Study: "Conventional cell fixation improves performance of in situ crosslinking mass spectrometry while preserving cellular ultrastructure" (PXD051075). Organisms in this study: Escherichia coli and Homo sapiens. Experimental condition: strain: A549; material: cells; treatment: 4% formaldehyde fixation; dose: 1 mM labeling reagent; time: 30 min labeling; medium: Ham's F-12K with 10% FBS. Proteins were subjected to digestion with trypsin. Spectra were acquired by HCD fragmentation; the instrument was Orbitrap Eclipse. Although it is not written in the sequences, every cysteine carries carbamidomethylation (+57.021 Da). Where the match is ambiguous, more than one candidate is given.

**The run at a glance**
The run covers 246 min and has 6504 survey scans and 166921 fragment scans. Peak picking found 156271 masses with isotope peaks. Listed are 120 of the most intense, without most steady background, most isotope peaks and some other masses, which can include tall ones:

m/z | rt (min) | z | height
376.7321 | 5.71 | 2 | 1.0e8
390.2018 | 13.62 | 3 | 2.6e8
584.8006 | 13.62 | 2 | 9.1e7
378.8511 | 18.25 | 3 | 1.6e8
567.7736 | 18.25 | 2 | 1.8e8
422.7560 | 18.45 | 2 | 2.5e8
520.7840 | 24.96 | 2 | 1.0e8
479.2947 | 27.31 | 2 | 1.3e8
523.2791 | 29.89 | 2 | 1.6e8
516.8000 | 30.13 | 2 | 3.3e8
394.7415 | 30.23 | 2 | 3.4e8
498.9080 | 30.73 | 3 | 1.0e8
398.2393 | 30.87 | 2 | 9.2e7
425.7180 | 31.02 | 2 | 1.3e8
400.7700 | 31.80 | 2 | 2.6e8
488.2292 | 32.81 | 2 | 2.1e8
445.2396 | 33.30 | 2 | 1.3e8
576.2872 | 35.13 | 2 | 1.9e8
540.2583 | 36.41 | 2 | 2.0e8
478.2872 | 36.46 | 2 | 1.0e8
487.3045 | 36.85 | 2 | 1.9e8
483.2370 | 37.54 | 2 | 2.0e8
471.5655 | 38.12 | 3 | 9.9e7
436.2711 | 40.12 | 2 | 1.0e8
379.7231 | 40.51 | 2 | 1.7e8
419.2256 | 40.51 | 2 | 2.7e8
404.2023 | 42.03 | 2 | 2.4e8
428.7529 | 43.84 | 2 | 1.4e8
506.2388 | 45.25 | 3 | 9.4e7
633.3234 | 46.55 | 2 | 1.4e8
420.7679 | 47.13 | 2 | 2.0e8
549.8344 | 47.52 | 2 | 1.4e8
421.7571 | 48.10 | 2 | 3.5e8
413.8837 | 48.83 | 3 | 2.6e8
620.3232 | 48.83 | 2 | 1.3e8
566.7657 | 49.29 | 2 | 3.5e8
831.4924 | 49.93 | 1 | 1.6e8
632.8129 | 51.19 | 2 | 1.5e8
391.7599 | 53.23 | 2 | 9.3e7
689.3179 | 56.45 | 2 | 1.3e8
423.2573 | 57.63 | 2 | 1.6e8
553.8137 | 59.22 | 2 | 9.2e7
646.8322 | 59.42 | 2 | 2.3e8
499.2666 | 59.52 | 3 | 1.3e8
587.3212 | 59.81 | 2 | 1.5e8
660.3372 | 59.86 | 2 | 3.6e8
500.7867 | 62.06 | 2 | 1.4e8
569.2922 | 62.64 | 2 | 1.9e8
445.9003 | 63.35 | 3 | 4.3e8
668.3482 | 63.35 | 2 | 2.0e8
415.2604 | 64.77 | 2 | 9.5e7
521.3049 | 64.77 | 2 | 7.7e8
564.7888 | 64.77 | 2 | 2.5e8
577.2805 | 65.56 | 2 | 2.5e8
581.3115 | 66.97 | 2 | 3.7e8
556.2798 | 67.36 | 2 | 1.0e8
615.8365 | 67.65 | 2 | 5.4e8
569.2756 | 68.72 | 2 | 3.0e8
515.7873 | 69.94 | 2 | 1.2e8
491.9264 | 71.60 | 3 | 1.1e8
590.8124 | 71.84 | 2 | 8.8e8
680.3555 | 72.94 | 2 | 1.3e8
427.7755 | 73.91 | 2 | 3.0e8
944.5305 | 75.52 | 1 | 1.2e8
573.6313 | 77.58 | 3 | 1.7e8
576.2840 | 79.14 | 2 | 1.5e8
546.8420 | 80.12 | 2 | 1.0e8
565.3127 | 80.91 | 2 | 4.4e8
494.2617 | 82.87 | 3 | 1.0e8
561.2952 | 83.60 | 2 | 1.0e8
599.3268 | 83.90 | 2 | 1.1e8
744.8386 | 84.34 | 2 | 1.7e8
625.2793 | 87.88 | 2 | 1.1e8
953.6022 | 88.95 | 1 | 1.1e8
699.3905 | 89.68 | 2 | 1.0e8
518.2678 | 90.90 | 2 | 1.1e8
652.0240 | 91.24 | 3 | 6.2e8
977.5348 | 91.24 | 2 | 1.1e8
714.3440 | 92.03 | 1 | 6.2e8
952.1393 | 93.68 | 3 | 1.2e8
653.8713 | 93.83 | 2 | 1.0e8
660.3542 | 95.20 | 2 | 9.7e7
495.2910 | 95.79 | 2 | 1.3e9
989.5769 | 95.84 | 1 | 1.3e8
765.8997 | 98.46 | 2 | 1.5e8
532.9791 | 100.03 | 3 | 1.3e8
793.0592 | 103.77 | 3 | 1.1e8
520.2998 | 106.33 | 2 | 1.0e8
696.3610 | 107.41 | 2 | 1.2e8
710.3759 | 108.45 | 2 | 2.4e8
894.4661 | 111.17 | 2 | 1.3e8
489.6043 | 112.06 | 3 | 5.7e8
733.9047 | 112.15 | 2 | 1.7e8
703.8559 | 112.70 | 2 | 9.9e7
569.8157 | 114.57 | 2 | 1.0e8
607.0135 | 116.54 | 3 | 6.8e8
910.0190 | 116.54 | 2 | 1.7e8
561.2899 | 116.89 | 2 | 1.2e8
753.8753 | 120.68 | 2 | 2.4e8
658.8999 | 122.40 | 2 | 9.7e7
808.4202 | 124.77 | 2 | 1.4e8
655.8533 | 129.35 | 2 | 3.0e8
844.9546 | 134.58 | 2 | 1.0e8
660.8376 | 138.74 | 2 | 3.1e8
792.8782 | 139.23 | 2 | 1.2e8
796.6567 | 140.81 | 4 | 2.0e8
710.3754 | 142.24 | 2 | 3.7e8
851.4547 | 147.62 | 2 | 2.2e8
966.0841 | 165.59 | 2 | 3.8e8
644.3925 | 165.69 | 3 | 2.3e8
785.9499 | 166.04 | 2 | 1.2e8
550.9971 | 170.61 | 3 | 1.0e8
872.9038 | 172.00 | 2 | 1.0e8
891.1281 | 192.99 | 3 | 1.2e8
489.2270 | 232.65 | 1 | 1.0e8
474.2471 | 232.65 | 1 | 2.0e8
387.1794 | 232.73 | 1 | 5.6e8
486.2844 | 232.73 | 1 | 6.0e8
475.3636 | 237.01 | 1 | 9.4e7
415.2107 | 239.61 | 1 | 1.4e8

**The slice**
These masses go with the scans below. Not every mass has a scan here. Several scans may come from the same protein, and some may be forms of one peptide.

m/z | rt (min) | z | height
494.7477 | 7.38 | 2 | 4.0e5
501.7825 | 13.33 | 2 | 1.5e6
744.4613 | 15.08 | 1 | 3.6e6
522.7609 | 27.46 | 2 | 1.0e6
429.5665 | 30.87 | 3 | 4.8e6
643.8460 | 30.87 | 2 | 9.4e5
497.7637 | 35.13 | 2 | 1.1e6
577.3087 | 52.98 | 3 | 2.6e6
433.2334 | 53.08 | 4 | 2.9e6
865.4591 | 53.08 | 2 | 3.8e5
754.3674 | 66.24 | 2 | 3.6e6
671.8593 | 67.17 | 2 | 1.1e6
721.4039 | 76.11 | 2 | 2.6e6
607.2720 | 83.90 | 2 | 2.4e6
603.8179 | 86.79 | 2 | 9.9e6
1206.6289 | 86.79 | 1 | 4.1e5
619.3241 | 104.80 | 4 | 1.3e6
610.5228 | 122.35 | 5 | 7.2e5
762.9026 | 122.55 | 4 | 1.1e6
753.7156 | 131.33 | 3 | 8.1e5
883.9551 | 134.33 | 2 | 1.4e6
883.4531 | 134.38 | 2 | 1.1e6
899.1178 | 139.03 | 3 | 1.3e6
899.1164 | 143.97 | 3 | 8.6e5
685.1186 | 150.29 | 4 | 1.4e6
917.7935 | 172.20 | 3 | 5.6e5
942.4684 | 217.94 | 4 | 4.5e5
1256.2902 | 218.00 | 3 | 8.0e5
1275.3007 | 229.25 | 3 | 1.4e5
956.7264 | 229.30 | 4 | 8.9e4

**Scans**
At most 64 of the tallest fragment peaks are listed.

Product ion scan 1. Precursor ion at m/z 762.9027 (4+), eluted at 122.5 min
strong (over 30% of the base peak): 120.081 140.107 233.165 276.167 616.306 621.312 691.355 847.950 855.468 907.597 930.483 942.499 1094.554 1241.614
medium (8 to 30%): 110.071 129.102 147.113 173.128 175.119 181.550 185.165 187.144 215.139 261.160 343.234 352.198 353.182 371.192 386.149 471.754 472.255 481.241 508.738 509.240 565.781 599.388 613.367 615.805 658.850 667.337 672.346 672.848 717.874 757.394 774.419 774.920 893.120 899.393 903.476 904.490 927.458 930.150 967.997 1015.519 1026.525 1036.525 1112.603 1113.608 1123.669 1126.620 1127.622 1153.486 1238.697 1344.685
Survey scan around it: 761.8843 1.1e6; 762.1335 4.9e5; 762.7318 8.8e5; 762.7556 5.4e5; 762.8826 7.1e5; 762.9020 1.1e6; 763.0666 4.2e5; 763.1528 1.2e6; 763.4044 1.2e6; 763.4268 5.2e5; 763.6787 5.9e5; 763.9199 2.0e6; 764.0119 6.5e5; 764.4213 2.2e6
Identified fragments: 233.165: a2; 1241.614: y10; 120.081: Imm-F; 621.312: y10^2; 930.483: y23^3 iso1; 847.950: b14^2; 261.160: b2; 110.071: Imm-H; 129.102: y1-H2O; 343.234: y3; 930.150: y23^3; 904.490: b15^2; 774.920: b13-NH3^2; 371.192: EGK(prop) internal; 147.113: y1; 1344.685: b22-H2O^2; 1015.519: y8; 774.419: b13-H2O^2; 353.182: EGK(prop)-H2O internal; 599.388: y5
Peptide: FLEGK(prop)IKPHLMSQELPEDWDKQPVK, 0.20 or FLEGKIK(prop)PHLMSQELPEDWDKQPVK, 0.15
Positional isomers that this scan does not fully resolve.

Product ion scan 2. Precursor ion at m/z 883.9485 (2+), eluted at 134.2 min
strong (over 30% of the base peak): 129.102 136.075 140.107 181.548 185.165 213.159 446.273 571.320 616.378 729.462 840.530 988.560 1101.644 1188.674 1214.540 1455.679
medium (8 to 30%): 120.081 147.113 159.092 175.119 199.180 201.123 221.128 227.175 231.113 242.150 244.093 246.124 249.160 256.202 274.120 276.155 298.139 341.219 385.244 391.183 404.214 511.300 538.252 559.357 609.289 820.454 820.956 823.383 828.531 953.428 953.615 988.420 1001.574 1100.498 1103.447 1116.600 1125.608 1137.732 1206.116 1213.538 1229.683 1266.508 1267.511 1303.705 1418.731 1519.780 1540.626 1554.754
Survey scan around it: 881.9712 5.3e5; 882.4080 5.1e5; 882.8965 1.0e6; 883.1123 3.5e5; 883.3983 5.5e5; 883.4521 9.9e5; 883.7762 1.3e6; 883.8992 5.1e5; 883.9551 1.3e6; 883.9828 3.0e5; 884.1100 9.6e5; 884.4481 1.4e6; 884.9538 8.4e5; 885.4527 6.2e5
Identified fragments: 213.159: b2; 185.165: a2; 129.102: y1-H2O; 1214.540: y10; 1455.679: y12; 120.081: Imm-F; 609.289: y5; 147.113: y1; 538.252: y4; 823.383: y7; 391.183: y3; 1554.754: y13; 276.155: y2
Peptide: VLVGK(prop)N(deam)FEDVAFDEK, 0.40

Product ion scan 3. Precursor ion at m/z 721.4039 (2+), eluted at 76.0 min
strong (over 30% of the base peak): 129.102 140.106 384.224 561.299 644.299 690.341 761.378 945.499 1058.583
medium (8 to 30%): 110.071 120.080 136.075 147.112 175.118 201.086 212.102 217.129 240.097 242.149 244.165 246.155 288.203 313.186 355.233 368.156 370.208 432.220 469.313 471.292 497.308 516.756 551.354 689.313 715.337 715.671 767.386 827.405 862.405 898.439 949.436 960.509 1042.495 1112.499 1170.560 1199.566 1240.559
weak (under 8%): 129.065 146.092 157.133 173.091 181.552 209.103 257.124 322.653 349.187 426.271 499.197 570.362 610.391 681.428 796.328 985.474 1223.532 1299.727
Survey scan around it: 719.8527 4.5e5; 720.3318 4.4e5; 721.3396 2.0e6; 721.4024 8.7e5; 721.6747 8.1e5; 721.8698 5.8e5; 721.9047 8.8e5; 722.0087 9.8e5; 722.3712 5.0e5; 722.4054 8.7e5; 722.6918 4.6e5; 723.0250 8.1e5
Identified fragments: 945.499: y8; 1058.583: y9; 761.378: y7; 561.299: y5; 690.341: y6; 384.224: b4; 175.118: y1; 313.186: AGK(prop) internal; 288.203: y2; 497.308: b5; 469.313: a5; 355.233: GK(prop)L internal; 426.271: AGK(prop)L internal; 681.428: b6; 1299.727: y11
Peptide: AAGK(prop)LK(prop)AEGSEIR, 0.90

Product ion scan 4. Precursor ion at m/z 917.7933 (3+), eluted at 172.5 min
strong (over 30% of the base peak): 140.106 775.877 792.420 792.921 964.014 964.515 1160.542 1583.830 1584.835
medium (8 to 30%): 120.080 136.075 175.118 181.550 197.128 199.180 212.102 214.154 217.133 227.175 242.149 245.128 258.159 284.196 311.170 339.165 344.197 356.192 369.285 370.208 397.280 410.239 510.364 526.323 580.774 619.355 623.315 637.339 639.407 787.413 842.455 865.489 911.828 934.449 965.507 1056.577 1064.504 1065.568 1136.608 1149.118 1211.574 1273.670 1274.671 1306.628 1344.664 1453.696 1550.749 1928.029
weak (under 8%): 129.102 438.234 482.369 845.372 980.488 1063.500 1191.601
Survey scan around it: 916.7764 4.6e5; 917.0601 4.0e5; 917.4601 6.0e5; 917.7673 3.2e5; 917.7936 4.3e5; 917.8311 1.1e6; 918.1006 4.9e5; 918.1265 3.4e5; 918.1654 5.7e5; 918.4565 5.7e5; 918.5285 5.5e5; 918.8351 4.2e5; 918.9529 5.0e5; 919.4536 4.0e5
Identified fragments: 1160.542: y10; 934.449: y8; 580.774: y10^2; 175.118: y1; 199.180: a2; 227.175: b2; 136.075: Imm-Y; 1344.664: y11; 787.413: b12-H2O^2; 1063.500: y9
Peptide: LITLEEEMTK(prop)YK(prop)PESEELTAER, 0.25

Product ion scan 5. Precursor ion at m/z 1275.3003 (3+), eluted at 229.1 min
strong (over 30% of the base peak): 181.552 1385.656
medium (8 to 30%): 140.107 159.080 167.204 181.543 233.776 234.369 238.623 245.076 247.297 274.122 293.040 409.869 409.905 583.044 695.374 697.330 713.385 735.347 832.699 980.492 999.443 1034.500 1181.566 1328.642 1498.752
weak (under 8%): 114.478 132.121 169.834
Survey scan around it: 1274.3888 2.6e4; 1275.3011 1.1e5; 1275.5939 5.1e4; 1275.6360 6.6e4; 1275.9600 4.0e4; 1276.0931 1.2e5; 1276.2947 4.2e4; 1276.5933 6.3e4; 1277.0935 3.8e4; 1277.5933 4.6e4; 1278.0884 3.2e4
Identified fragments: 1385.656: y12; 713.385: b8; 1498.752: y13; 695.374: b8-H2O; 1328.642: y11; 1181.566: y10; 1034.500: y9; 735.347: y7
Peptide: TGPAATTLPDGAAAESLVESSEVAVIGFFK(prop)DVESDSAK as its M+1 isotope, 0.40

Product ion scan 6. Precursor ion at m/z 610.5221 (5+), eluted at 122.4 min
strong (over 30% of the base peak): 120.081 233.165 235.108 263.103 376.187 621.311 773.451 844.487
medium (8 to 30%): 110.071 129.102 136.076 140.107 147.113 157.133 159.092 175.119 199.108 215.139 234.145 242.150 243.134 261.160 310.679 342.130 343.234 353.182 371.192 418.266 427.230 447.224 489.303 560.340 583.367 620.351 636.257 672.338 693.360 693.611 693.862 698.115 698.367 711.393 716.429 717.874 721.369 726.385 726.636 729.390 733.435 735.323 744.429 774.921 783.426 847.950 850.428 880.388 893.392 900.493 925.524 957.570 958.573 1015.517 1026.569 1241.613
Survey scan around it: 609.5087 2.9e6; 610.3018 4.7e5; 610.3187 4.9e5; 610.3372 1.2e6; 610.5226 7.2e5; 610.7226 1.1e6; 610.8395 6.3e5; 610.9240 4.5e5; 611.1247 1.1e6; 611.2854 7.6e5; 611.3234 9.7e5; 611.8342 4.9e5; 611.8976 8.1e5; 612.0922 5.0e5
Identified fragments: 120.081: Imm-F; 621.311: y10^2; 233.165: a2; 847.950: b14^2; 716.429: a6; 261.160: b2; 1241.613: y10; 147.113: y1; 129.102: y1-H2O; 447.224: b4; 343.234: y3; 353.182: EGK(prop)-H2O internal; 342.130: PED internal; 1015.517: y8; 774.921: b13-NH3^2; 371.192: EGK(prop) internal; 900.493: y7; 159.092: Imm-W; 783.426: b13^2; 744.429: b6; 110.071: Imm-H
Peptide: FLEGK(prop)IKPHLMSQELPEDWDKQPVK, 0.35

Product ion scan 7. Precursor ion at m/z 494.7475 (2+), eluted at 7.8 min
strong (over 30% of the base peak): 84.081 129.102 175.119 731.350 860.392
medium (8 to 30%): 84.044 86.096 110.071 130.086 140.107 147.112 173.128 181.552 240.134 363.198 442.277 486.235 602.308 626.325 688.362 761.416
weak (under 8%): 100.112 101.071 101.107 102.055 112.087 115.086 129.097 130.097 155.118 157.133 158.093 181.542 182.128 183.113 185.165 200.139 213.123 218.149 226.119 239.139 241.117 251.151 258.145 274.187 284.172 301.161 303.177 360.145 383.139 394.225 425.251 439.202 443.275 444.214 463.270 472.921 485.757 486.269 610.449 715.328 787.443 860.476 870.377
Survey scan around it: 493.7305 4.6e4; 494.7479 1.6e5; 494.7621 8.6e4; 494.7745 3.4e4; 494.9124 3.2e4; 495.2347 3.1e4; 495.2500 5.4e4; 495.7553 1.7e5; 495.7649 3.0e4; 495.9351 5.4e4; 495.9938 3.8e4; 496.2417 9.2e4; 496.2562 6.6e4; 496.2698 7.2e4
Identified fragments: 84.081: Imm-K-NH3; 860.392: y7; 731.350: y6; 175.119: y1; 486.235: precursor-NH3^2; 442.277: y4; 602.308: y5; 240.134: b2-H2O; 84.044: Imm-E-H2O; 258.145: b2; 102.055: Imm-E; 158.093: y1-NH3; 241.117: b2-NH3; 112.087: Imm-R-NH3; 274.187: y2; 425.251: y4-NH3; 101.107: a1
Peptide: KEECPAVR, 0.99

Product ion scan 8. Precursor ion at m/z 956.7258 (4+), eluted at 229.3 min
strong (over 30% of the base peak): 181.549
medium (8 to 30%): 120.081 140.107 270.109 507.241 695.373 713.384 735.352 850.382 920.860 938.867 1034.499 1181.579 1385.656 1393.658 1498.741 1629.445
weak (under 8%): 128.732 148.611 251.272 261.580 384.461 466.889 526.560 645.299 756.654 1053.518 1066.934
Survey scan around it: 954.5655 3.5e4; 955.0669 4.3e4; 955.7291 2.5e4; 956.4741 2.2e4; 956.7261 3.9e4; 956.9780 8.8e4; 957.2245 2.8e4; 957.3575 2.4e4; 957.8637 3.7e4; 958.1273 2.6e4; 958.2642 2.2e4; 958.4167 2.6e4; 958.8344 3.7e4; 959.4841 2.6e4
Identified fragments: 1385.656: y12; 1498.741: y13; 713.384: b8; 507.241: y5; 1393.658: b16-H2O; 850.382: y8; 1034.499: y9; 270.109: PDG internal; 120.081: Imm-F; 695.373: b8-H2O; 735.352: y7; 1181.579: y10; 1053.518: b12
Peptide: TGPAATTLPDGAAAESLVESSEVAVIGFFK(prop)DVESDSAK as its M+1 isotope, 0.40

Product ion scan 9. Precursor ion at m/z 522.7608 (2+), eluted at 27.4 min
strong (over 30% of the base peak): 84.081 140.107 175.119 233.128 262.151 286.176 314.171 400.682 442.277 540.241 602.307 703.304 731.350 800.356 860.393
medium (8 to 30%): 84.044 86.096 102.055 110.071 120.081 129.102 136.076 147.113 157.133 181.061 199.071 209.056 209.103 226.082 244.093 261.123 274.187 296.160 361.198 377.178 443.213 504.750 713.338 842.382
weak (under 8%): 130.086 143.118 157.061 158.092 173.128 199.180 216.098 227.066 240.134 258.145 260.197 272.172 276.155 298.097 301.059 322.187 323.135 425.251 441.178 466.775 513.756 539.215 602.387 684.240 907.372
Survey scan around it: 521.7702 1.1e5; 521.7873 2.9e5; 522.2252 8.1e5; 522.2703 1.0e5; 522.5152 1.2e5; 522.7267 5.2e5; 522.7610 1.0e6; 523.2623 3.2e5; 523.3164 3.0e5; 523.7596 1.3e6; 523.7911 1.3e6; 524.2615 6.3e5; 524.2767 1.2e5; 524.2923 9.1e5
Relative to scan 7, this peptide measures about 56.03 Da heavier. Shared peaks include that scan's y1, y2, y4, y5, y6 and y7. Moved by the same mass: that scan's b2 to 314.171.
Identified fragments: 731.350: y6; 860.393: y7; 442.277: y4; 286.176: a2; 175.119: y1; 602.307: y5; 314.171: b2; 84.044: Imm-E-H2O; 296.160: b2-H2O; 102.055: Imm-E; 157.133: a1; 842.382: y7-H2O; 443.213: b3; 713.338: y6-H2O; 274.187: y2; 425.251: y4-NH3; 513.756: precursor-H2O^2; 158.092: y1-NH3
Peptide: K(prop)EECPAVR, 0.80 or (prop)-KEECPAVR, 0.10
Positional isomers that this scan does not fully resolve.

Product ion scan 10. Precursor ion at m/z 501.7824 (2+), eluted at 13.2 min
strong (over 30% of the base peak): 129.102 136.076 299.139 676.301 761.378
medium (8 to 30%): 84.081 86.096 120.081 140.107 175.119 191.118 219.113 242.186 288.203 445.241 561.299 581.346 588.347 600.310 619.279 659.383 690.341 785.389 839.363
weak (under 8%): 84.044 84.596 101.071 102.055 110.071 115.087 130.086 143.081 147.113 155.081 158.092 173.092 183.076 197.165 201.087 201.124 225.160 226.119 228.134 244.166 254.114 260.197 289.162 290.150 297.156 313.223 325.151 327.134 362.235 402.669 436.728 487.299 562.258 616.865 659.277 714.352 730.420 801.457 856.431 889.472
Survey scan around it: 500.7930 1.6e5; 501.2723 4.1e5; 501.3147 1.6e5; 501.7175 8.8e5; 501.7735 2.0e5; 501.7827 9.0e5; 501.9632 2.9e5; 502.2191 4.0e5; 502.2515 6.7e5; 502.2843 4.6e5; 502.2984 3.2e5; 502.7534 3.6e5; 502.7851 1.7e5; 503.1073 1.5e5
Compared with scan 3, this peptide measures about 439.24 Da lighter. Recurring here: scan 3's y1, y2, y5, y6 and y7. Shifted by that mass: that scan's b6 to 242.186 (b2 here).
Identified fragments: 761.378: y7; 445.241: y8^2; 84.081: Imm-K-NH3; 690.341: y6; 175.119: y1; 561.299: y5; 288.203: y2; 242.186: b2; 86.096: Imm-L/I; 313.223: b3; 436.728: y8-NH3^2; 889.472: y8; 158.092: y1-NH3; 225.160: b2-NH3; 102.055: Imm-E; 84.044: Imm-E-H2O
Peptide: LKAEGSEIR, 0.99
Probably mixed in: FAANPNQNK (2+), giving 147.113: y1; 219.113: b2; 290.150: b3; 600.310: y5; 714.352: y6; 785.389: y7; 856.431: y8

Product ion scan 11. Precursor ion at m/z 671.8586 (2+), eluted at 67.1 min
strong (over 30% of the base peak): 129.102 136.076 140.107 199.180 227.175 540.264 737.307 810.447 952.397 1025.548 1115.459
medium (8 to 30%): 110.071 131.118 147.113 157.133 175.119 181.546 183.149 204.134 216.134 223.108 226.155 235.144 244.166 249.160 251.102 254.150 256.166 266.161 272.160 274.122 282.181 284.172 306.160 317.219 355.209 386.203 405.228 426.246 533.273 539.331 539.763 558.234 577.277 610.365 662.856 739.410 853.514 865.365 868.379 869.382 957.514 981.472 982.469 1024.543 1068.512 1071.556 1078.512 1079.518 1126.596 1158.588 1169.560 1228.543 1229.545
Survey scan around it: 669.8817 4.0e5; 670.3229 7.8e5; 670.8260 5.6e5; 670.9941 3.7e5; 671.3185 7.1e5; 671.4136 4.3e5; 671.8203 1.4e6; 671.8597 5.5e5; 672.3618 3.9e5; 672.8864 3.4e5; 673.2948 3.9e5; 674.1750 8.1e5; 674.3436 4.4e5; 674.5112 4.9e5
Identified fragments: 129.102: y1-H2O; 810.447: y8; 1071.556: y10; 272.160: b2; 244.166: a2; 1158.588: y11; 284.172: y2; 386.203: b3; 110.071: Imm-H; 957.514: y9; 610.365: y6; 739.410: y7; 157.133: a1; 426.246: y4; 147.113: y1; 256.166: ALA internal; 355.209: y3; 533.273: b4; 254.150: b2-H2O; 266.161: y2-H2O; 662.856: precursor-H2O^2; 539.331: y5
Peptide: K(prop)SNFAEALAAHK, 0.90

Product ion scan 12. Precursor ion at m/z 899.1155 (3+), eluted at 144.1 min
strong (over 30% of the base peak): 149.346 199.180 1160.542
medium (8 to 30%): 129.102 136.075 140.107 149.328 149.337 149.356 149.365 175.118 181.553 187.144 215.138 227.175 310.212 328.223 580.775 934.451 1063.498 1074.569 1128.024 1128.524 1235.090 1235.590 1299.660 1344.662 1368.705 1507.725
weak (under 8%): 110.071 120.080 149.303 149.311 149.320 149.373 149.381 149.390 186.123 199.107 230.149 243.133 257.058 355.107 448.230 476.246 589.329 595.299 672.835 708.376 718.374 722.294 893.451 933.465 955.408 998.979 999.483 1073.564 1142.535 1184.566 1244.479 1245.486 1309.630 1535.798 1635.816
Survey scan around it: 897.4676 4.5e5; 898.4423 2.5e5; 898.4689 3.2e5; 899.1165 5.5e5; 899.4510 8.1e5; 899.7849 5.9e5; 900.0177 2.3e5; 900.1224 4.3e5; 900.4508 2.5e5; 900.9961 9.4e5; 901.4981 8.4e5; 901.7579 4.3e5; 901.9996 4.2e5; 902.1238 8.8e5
Identified fragments: 1160.542: y10; 199.180: a2; 1235.590: y20^2 iso1; 1128.524: y18^2 iso1; 227.175: b2; 1063.498: y9; 934.451: y8; 175.118: y1; 1235.090: y20^2; 1344.662: y11; 1507.725: y12; 187.144: IT-CO internal; 328.223: b3; 580.775: y10^2; 310.212: b3-H2O; 1128.024: y18^2; 136.075: Imm-Y; 215.138: IT internal; 1184.566: y19^2; 999.483: y16^2 iso1; 1535.798: b12; 718.374: y6; 672.835: y11^2; 589.329: y5; 243.133: LE internal; 476.246: y4; 998.979: y16^2; 893.451: precursor-NH3^3; 1142.535: y10-H2O; 230.149: TK internal; 1635.816: y13
Peptide: LITLEEEMTKYK(prop)PESEELTAER, 0.90

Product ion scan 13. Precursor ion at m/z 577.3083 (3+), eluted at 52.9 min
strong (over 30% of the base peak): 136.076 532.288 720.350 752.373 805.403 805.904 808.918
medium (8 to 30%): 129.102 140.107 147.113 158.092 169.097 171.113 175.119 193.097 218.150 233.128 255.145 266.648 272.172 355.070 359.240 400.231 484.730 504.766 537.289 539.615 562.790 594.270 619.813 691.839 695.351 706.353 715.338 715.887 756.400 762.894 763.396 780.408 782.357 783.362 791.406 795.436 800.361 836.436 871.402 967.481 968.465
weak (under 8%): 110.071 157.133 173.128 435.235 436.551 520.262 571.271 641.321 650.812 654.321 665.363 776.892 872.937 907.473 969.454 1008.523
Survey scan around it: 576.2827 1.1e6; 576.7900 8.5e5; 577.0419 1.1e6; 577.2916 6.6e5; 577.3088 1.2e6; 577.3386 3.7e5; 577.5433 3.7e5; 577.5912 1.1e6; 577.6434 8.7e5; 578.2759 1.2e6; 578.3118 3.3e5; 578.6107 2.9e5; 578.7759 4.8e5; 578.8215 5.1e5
Identified fragments: 136.076: Imm-Y; 808.918: y14^2; 129.102: y1-H2O; 594.270: b10^2; 147.113: y1; 218.150: y2; 171.113: b2; 715.887: y12^2; 691.839: b12-NH3^2; 539.615: y14^3; 780.408: y13^2; 650.812: b11^2; 665.363: y11^2; 110.071: Imm-H
Peptide: LGETYKDHENIVIAK, 0.99

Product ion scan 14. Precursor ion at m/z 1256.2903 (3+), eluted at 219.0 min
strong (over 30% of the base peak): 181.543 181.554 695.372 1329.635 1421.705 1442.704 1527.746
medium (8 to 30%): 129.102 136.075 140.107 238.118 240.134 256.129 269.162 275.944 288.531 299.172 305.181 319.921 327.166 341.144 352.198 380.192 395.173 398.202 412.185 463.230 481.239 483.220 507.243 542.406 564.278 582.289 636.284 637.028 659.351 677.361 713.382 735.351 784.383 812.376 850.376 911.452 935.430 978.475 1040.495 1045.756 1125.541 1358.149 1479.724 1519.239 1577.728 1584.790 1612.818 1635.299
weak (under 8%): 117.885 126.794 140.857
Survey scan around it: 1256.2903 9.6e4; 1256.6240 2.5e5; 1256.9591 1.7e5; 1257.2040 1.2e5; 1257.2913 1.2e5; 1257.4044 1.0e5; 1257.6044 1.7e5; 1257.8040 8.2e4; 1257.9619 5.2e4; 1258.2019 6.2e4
Identified fragments: 1527.746: y30^2; 1329.635: y12; 695.372: b8-H2O; 1442.704: y13; 1421.705: y28^2; 481.239: b6-H2O; 582.289: b7-H2O; 713.382: b8; 1519.239: y30-NH3^2; 380.192: b5-H2O; 398.202: b5; 1612.818: y15; 636.284: y6; 240.134: PAA internal; 978.475: y9; 238.118: b3-H2O; 735.351: y7; 305.181: y3; 256.129: b3; 850.376: y8; 1125.541: y10; 341.144: PDGA internal; 483.220: PDGAAA internal; 299.172: a4; 507.243: y5; 412.185: PDGAA internal; 129.102: y1-H2O; 327.166: b4
Peptide: TGPAATTLPDGAAAESLVESSEVAVIGFFKDVESDSAK, 0.90

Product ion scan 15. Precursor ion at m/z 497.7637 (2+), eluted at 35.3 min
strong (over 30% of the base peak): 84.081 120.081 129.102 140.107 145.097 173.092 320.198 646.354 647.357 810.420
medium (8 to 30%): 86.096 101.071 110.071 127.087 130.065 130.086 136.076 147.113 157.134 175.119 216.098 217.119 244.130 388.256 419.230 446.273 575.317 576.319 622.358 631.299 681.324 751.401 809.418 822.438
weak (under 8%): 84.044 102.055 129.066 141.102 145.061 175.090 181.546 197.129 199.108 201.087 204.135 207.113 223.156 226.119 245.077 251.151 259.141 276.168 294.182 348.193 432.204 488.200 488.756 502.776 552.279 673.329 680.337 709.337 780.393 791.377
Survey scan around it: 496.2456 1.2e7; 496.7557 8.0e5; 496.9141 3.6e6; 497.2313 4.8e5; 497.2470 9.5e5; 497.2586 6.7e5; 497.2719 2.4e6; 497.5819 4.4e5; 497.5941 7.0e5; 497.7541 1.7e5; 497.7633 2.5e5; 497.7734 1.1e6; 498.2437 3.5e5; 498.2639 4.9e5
Identified fragments: 84.081: Imm-K-NH3; 145.097: a2; 173.092: b2; 129.102: y1-H2O; 120.081: Imm-F; 822.438: y7; 622.358: y5; 147.113: y1; 130.086: y1-NH3; 751.401: y6; 388.256: y3; 419.230: SFK(prop) internal; 244.130: b3; 84.044: Imm-E-H2O; 102.055: Imm-E; 488.756: precursor-H2O^2; 204.135: y2; 226.119: b3-H2O
Peptide: TAAESFK(prop)GK, 0.90

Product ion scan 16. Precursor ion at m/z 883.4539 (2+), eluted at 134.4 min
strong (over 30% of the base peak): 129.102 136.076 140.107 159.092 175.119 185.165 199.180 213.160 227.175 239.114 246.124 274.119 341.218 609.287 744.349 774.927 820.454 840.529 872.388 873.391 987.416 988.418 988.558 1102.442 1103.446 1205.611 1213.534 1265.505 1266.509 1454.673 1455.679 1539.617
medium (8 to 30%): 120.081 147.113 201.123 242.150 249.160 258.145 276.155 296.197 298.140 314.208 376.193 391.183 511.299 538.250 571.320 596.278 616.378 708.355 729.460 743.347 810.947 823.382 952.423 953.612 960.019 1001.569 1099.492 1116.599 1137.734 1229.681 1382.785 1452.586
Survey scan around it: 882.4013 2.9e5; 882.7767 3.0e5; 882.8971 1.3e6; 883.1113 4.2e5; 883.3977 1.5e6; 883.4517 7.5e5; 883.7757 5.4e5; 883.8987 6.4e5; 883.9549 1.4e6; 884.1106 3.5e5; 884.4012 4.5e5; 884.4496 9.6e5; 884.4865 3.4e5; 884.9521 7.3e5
Identified fragments: 213.160: b2; 185.165: a2; 1213.534: y10; 1455.679: y12 iso1; 1454.673: y12; 609.287: y5; 129.102: y1-H2O; 341.218: VGK(prop) internal; 538.250: y4; 1099.492: y9; 276.155: y2; 391.183: y3; 120.081: Imm-F; 952.423: y8; 823.382: y7; 708.355: y6; 258.145: y2-H2O; 147.113: y1
Peptide: VLVGK(prop)NFEDVAFDEK, 0.90

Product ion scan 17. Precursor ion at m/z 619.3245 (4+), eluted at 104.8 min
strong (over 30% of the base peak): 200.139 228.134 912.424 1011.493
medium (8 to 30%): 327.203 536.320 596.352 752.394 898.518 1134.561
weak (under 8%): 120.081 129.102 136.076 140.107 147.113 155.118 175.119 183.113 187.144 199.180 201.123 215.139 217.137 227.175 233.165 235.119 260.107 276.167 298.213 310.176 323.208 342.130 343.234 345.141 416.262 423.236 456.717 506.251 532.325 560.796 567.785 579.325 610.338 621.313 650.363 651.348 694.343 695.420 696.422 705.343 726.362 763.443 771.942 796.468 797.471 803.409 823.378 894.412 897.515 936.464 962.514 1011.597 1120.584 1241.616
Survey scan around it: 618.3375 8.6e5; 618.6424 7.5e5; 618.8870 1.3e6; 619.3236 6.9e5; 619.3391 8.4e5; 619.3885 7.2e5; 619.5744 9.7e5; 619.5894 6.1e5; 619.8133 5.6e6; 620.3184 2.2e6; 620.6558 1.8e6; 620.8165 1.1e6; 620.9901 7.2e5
Identified fragments: 621.313: y10^2; 1241.616: y10; 129.102: y1-H2O; 298.213: b2; 532.325: b4; 423.236: b7-H2O^2; 147.113: y1; 343.234: y3; 726.362: y18^3; 1120.584: b9; 560.796: b9^2; 323.208: b5^2
Peptide: IK(prop)PHLMSQELPEDWDKQPVK, 0.40

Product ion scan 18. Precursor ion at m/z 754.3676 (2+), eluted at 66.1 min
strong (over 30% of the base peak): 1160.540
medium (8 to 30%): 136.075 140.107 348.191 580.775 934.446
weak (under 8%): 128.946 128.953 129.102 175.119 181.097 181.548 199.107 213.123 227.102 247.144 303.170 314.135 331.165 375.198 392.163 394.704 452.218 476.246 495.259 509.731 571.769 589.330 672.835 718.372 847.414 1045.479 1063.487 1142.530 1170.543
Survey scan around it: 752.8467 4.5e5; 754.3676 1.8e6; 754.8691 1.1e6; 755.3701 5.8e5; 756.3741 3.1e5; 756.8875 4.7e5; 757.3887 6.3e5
Against scan 12, this peptide measures about 1187.60 Da lighter. Shared peaks include scan 12's y4, y5, y6, y8, y9, y10, y10^2 and y11^2. Moved by the same mass: scan 12's b12 to 348.191 (b2 here).
Identified fragments: 1160.540: y10; 136.075: Imm-Y; 348.191: b2; 934.446: y8; 580.775: y10^2; 331.165: b2-NH3; 175.119: y1; 1063.487: y9; 718.372: y6; 227.102: PE internal; 589.330: y5; 672.835: y11^2; 847.414: y7; 1142.530: y10-H2O; 199.107: PE-CO internal; 476.246: y4; 571.769: y10-H2O^2; 1045.479: y9-H2O; 375.198: y3; 314.135: PES internal
Peptide: YK(prop)PESEELTAER, 0.90

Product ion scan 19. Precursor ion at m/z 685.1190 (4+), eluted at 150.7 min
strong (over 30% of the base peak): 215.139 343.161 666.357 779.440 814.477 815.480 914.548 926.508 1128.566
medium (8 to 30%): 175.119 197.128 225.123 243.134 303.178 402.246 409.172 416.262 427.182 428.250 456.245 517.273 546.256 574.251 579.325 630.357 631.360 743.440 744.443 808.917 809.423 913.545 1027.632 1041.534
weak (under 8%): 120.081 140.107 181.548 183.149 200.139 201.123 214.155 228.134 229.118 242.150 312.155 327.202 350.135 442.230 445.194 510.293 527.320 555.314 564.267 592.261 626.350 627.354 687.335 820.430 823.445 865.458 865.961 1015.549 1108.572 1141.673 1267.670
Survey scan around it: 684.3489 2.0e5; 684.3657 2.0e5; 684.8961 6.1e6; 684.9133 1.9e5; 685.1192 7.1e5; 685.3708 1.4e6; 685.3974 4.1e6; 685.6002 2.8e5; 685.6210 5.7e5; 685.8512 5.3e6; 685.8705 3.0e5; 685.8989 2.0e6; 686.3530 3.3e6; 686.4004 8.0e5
Identified fragments: 809.423: y14^2 iso1; 808.917: y14^2; 225.123: b2-NH3; 200.139: y2-H2O; 865.961: y15^2 iso1; 242.150: b2; 865.458: y15^2; 201.123: y2-NH3; 214.155: a2
Peptide: QLAPIWDK(prop)LGETYKDHENIVIAK, 0.35

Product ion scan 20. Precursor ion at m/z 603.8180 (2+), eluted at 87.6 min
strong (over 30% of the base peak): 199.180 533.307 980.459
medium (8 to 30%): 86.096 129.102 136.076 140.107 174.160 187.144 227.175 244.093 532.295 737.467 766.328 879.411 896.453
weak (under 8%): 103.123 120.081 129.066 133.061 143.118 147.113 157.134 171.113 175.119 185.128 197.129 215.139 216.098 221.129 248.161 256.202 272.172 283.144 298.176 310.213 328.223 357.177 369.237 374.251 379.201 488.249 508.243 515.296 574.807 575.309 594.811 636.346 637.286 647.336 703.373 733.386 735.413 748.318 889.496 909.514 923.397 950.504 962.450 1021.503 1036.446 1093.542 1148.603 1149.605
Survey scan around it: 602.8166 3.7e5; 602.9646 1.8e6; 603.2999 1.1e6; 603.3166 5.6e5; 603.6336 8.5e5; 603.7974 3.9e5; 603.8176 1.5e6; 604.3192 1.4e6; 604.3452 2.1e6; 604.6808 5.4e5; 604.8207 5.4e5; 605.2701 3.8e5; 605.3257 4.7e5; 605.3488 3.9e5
Compared with scan 12, the neutral mass is about 1488.70 Da lighter. Shared peaks include scan 12's b2 and b3. Moved by the same mass: scan 12's y13 to 147.113 (y1 here).
Identified fragments: 980.459: y8; 199.180: a2; 129.102: y1-H2O; 86.096: Imm-L/I; 766.328: y6; 227.175: b2; 879.411: y7; 637.286: y5; 379.201: y3; 147.113: y1; 328.223: b3; 508.243: y4; 310.213: b3-H2O; 248.161: y2; 1093.542: y9; 962.450: y8-H2O; 594.811: precursor-H2O^2; 748.318: y6-H2O
Peptide: LITLEEEMTK, 0.99

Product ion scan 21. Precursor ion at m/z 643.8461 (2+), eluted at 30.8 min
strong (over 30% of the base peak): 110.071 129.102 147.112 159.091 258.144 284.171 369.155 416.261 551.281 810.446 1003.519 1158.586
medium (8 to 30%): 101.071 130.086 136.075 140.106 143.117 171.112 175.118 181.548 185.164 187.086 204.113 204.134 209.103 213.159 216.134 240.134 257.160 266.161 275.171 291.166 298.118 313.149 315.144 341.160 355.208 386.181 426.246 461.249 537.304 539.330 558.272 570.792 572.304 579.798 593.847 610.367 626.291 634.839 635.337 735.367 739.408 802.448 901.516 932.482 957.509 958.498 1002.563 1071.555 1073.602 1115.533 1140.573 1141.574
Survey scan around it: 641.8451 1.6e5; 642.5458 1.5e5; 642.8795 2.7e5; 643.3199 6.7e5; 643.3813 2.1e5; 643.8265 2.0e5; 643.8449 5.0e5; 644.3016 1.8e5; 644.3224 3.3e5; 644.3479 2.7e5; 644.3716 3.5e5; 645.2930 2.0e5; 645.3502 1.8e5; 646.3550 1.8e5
Against scan 11, this peptide measures about 56.03 Da lighter. Recurring here: that scan's y4, y5, y6, y7, y8, y9, y10 and y11. Moved by the same mass: scan 11's b2 to 216.134.
Identified fragments: 129.102: y1-H2O; 110.071: Imm-H; 284.171: y2; 810.446: y8; 147.112: y1; 1158.586: y11; 1003.519: b10; 635.337: precursor-NH3^2; 634.839: precursor-H2O^2; 266.161: y2-H2O; 579.798: y11^2; 1071.555: y10; 739.408: y7; 932.482: b9; 355.208: y3; 957.509: y9; 130.086: y1-NH3; 610.367: y6; 426.246: y4; 570.792: b11^2; 216.134: b2; 1141.574: b11 iso1; 313.149: b3-NH3; 539.330: y5; 1140.573: b11
Peptide: KSNFAEALAAHK, 0.99
Probably mixed in: AVTGYKDPYSGK (2+), giving 171.112: b2; 204.134: y2; 291.166: y3; 551.281: y5; 735.367: b7; 1115.533: y10

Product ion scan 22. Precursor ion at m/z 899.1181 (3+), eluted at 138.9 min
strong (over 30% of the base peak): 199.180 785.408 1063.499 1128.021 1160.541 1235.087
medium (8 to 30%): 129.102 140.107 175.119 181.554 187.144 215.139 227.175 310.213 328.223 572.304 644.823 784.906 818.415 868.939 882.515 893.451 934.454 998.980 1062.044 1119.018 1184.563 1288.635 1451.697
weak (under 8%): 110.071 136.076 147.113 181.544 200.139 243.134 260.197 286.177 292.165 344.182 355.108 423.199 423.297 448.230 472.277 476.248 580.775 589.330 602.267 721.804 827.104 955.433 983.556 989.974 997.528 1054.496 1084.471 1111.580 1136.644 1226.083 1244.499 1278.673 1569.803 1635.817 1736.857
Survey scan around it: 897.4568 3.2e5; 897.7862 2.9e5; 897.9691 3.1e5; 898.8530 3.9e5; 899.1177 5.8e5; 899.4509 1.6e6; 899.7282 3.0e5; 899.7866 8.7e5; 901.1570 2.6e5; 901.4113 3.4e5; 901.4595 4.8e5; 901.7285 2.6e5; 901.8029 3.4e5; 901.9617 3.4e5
The same precursor as scan 12, but 5 min earlier. A modification may sit on another residue here, which would move the fragments between the two sites. The peaks in common include scan 12's y9, y10, y10^2, y13, y16^2, y18^2, y19^2 and y20^2.
Identified fragments: 1160.541: y10; 1235.087: y20^2; 199.180: a2; 1128.021: y18^2; 1063.499: y9; 227.175: b2; 1288.635: y11; 1451.697: y12; 934.454: y8; 328.223: b3; 187.144: IT-CO internal; 572.304: y5-NH3; 998.980: y16^2; 1184.563: y19^2; 215.139: IT internal; 868.939: y14^2; 310.213: b3-H2O; 175.119: y1; 644.823: y11^2; 818.415: y13^2; 1119.018: y18-H2O^2; 1635.817: y13; 136.076: Imm-Y; 344.182: TLE internal; 292.165: YK internal; 1226.083: y20-H2O^2; 989.974: y16-H2O^2; 589.330: y5; 1054.496: y17-H2O^2; 580.775: y10^2; 286.177: TK(prop) internal; 1736.857: y14; 243.134: LE internal; 423.297: b4-H2O; 476.248: y4
Peptide: LITLEEEMTK(prop)YKPESEELTAER, 0.90

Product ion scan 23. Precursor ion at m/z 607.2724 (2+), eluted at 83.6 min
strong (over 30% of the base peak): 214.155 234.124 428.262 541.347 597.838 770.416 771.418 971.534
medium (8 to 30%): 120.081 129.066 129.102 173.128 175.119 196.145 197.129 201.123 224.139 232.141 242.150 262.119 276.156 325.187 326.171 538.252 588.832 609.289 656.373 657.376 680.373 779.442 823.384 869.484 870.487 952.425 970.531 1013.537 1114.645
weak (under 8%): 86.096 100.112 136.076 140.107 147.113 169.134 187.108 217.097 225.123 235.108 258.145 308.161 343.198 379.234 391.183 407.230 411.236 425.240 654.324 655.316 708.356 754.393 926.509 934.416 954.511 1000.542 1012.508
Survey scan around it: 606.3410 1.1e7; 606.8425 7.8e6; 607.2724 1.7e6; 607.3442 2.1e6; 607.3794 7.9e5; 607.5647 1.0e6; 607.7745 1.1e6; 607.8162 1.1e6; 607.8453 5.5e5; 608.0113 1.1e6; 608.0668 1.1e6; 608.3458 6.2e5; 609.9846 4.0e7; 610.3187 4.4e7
Against scan 16, this peptide measures about 552.36 Da lighter. Shared peaks include scan 16's y1, y2, y3, y4, y5, y6, y7 and y8.
Identified fragments: 234.124: a2; 952.425: y8; 823.384: y7; 129.102: y1-H2O; 120.081: Imm-F; 609.289: y5; 276.156: y2; 262.119: b2; 538.252: y4; 708.356: y6; 934.416: y8-H2O; 258.145: y2-H2O; 391.183: y3; 147.113: y1
Peptide: NFEDVAFDEK, 0.90

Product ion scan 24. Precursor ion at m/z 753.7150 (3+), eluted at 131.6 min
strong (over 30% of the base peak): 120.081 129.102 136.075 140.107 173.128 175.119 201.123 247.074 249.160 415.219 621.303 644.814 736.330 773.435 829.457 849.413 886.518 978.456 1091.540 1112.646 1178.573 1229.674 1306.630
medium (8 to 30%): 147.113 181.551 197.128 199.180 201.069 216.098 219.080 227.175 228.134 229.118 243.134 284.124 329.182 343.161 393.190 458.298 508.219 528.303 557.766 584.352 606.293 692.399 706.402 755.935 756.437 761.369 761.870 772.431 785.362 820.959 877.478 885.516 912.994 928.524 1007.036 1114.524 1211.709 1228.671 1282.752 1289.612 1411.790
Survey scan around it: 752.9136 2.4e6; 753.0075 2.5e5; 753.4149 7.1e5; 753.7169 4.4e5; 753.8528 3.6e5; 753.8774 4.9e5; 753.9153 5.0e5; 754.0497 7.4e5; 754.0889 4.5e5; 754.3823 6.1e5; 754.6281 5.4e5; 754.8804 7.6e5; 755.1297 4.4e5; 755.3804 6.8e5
Identified fragments: 120.081: Imm-F; 1112.646: y9; 247.074: b2; 829.457: y7; 129.102: y1-H2O; 458.298: y4; 706.402: y12^2; 147.113: y1; 756.437: y13^2 iso1; 1411.790: y12; 928.524: y8; 877.478: y15^2; 912.994: y16^2; 343.161: NEV internal; 755.935: y13^2; 692.399: y6; 1282.752: y11; 1007.036: y18^2; 219.080: a2; 1211.709: y10
Peptide: MDSTANEVEAVK(prop)VHSFPTLK, 0.90

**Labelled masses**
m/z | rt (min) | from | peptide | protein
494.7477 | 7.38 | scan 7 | KEECPAVR | P4HB
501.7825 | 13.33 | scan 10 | LKAEGSEIR | P4HB
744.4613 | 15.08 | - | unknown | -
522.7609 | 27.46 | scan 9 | K(prop)EECPAVR (site uncertain) | P4HB
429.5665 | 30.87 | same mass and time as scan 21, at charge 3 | KSNFAEALAAHK | P4HB
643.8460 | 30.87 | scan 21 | KSNFAEALAAHK | P4HB
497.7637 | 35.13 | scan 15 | TAAESFK(prop)GK | P4HB
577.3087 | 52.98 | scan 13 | LGETYKDHENIVIAK | P4HB
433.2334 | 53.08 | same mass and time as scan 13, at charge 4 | LGETYKDHENIVIAK | P4HB
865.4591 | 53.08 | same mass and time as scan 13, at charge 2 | LGETYKDHENIVIAK | P4HB
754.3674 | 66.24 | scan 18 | YK(prop)PESEELTAER | P4HB
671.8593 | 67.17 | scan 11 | K(prop)SNFAEALAAHK | P4HB
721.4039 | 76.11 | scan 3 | AAGK(prop)LK(prop)AEGSEIR | P4HB
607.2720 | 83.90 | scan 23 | NFEDVAFDEK | P4HB
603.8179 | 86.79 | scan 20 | LITLEEEMTK | P4HB
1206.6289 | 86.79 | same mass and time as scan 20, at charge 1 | LITLEEEMTK | P4HB
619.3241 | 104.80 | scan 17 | IK(prop)PHLMSQELPEDWDKQPVK (only a guess) | P4HB, if the peptide is right
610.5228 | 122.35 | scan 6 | FLEGK(prop)IKPHLMSQELPEDWDKQPVK (only a guess) | P4HB, if the peptide is right
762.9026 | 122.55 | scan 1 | FLEGK(prop)IKPHLMSQELPEDWDKQPVK (only a guess) | P4HB, if the peptide is right
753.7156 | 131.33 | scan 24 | MDSTANEVEAVK(prop)VHSFPTLK | P4HB
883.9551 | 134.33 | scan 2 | VLVGK(prop)N(deam)FEDVAFDEK (only a guess) | P4HB, if the peptide is right
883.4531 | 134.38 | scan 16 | VLVGK(prop)NFEDVAFDEK | P4HB
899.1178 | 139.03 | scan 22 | LITLEEEMTK(prop)YKPESEELTAER | P4HB
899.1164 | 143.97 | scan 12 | LITLEEEMTKYK(prop)PESEELTAER | P4HB
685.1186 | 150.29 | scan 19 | QLAPIWDK(prop)LGETYKDHENIVIAK (only a guess) | P4HB, if the peptide is right
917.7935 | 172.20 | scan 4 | LITLEEEMTK(prop)YK(prop)PESEELTAER (only a guess) | P4HB, if the peptide is right
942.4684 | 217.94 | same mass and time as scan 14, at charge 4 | TGPAATTLPDGAAAESLVESSEVAVIGFFKDVESDSAK | P4HB
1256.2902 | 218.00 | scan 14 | TGPAATTLPDGAAAESLVESSEVAVIGFFKDVESDSAK | P4HB
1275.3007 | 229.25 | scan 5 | TGPAATTLPDGAAAESLVESSEVAVIGFFK(prop)DVESDSAK as its M+1 isotope (only a guess) | P4HB, if the peptide is right
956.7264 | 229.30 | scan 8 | TGPAATTLPDGAAAESLVESSEVAVIGFFK(prop)DVESDSAK as its M+1 isotope (only a guess) | P4HB, if the peptide is right

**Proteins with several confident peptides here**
- Scans 3, 7, 9, 10, 11, 12, 13, 14, 15, 16, 18, 20, 21, 22, 23 and 24: 13 peptides of Protein disulfide-isomerase (P4HB, P07237). These scans cover residues 31-42, 66-78, 133-170, 277-285, 309-338, 371-385 and 410-444 of its 508 residues. Scans 1, 2, 4, 5, 6, 8, 17 and 19 may belong here too.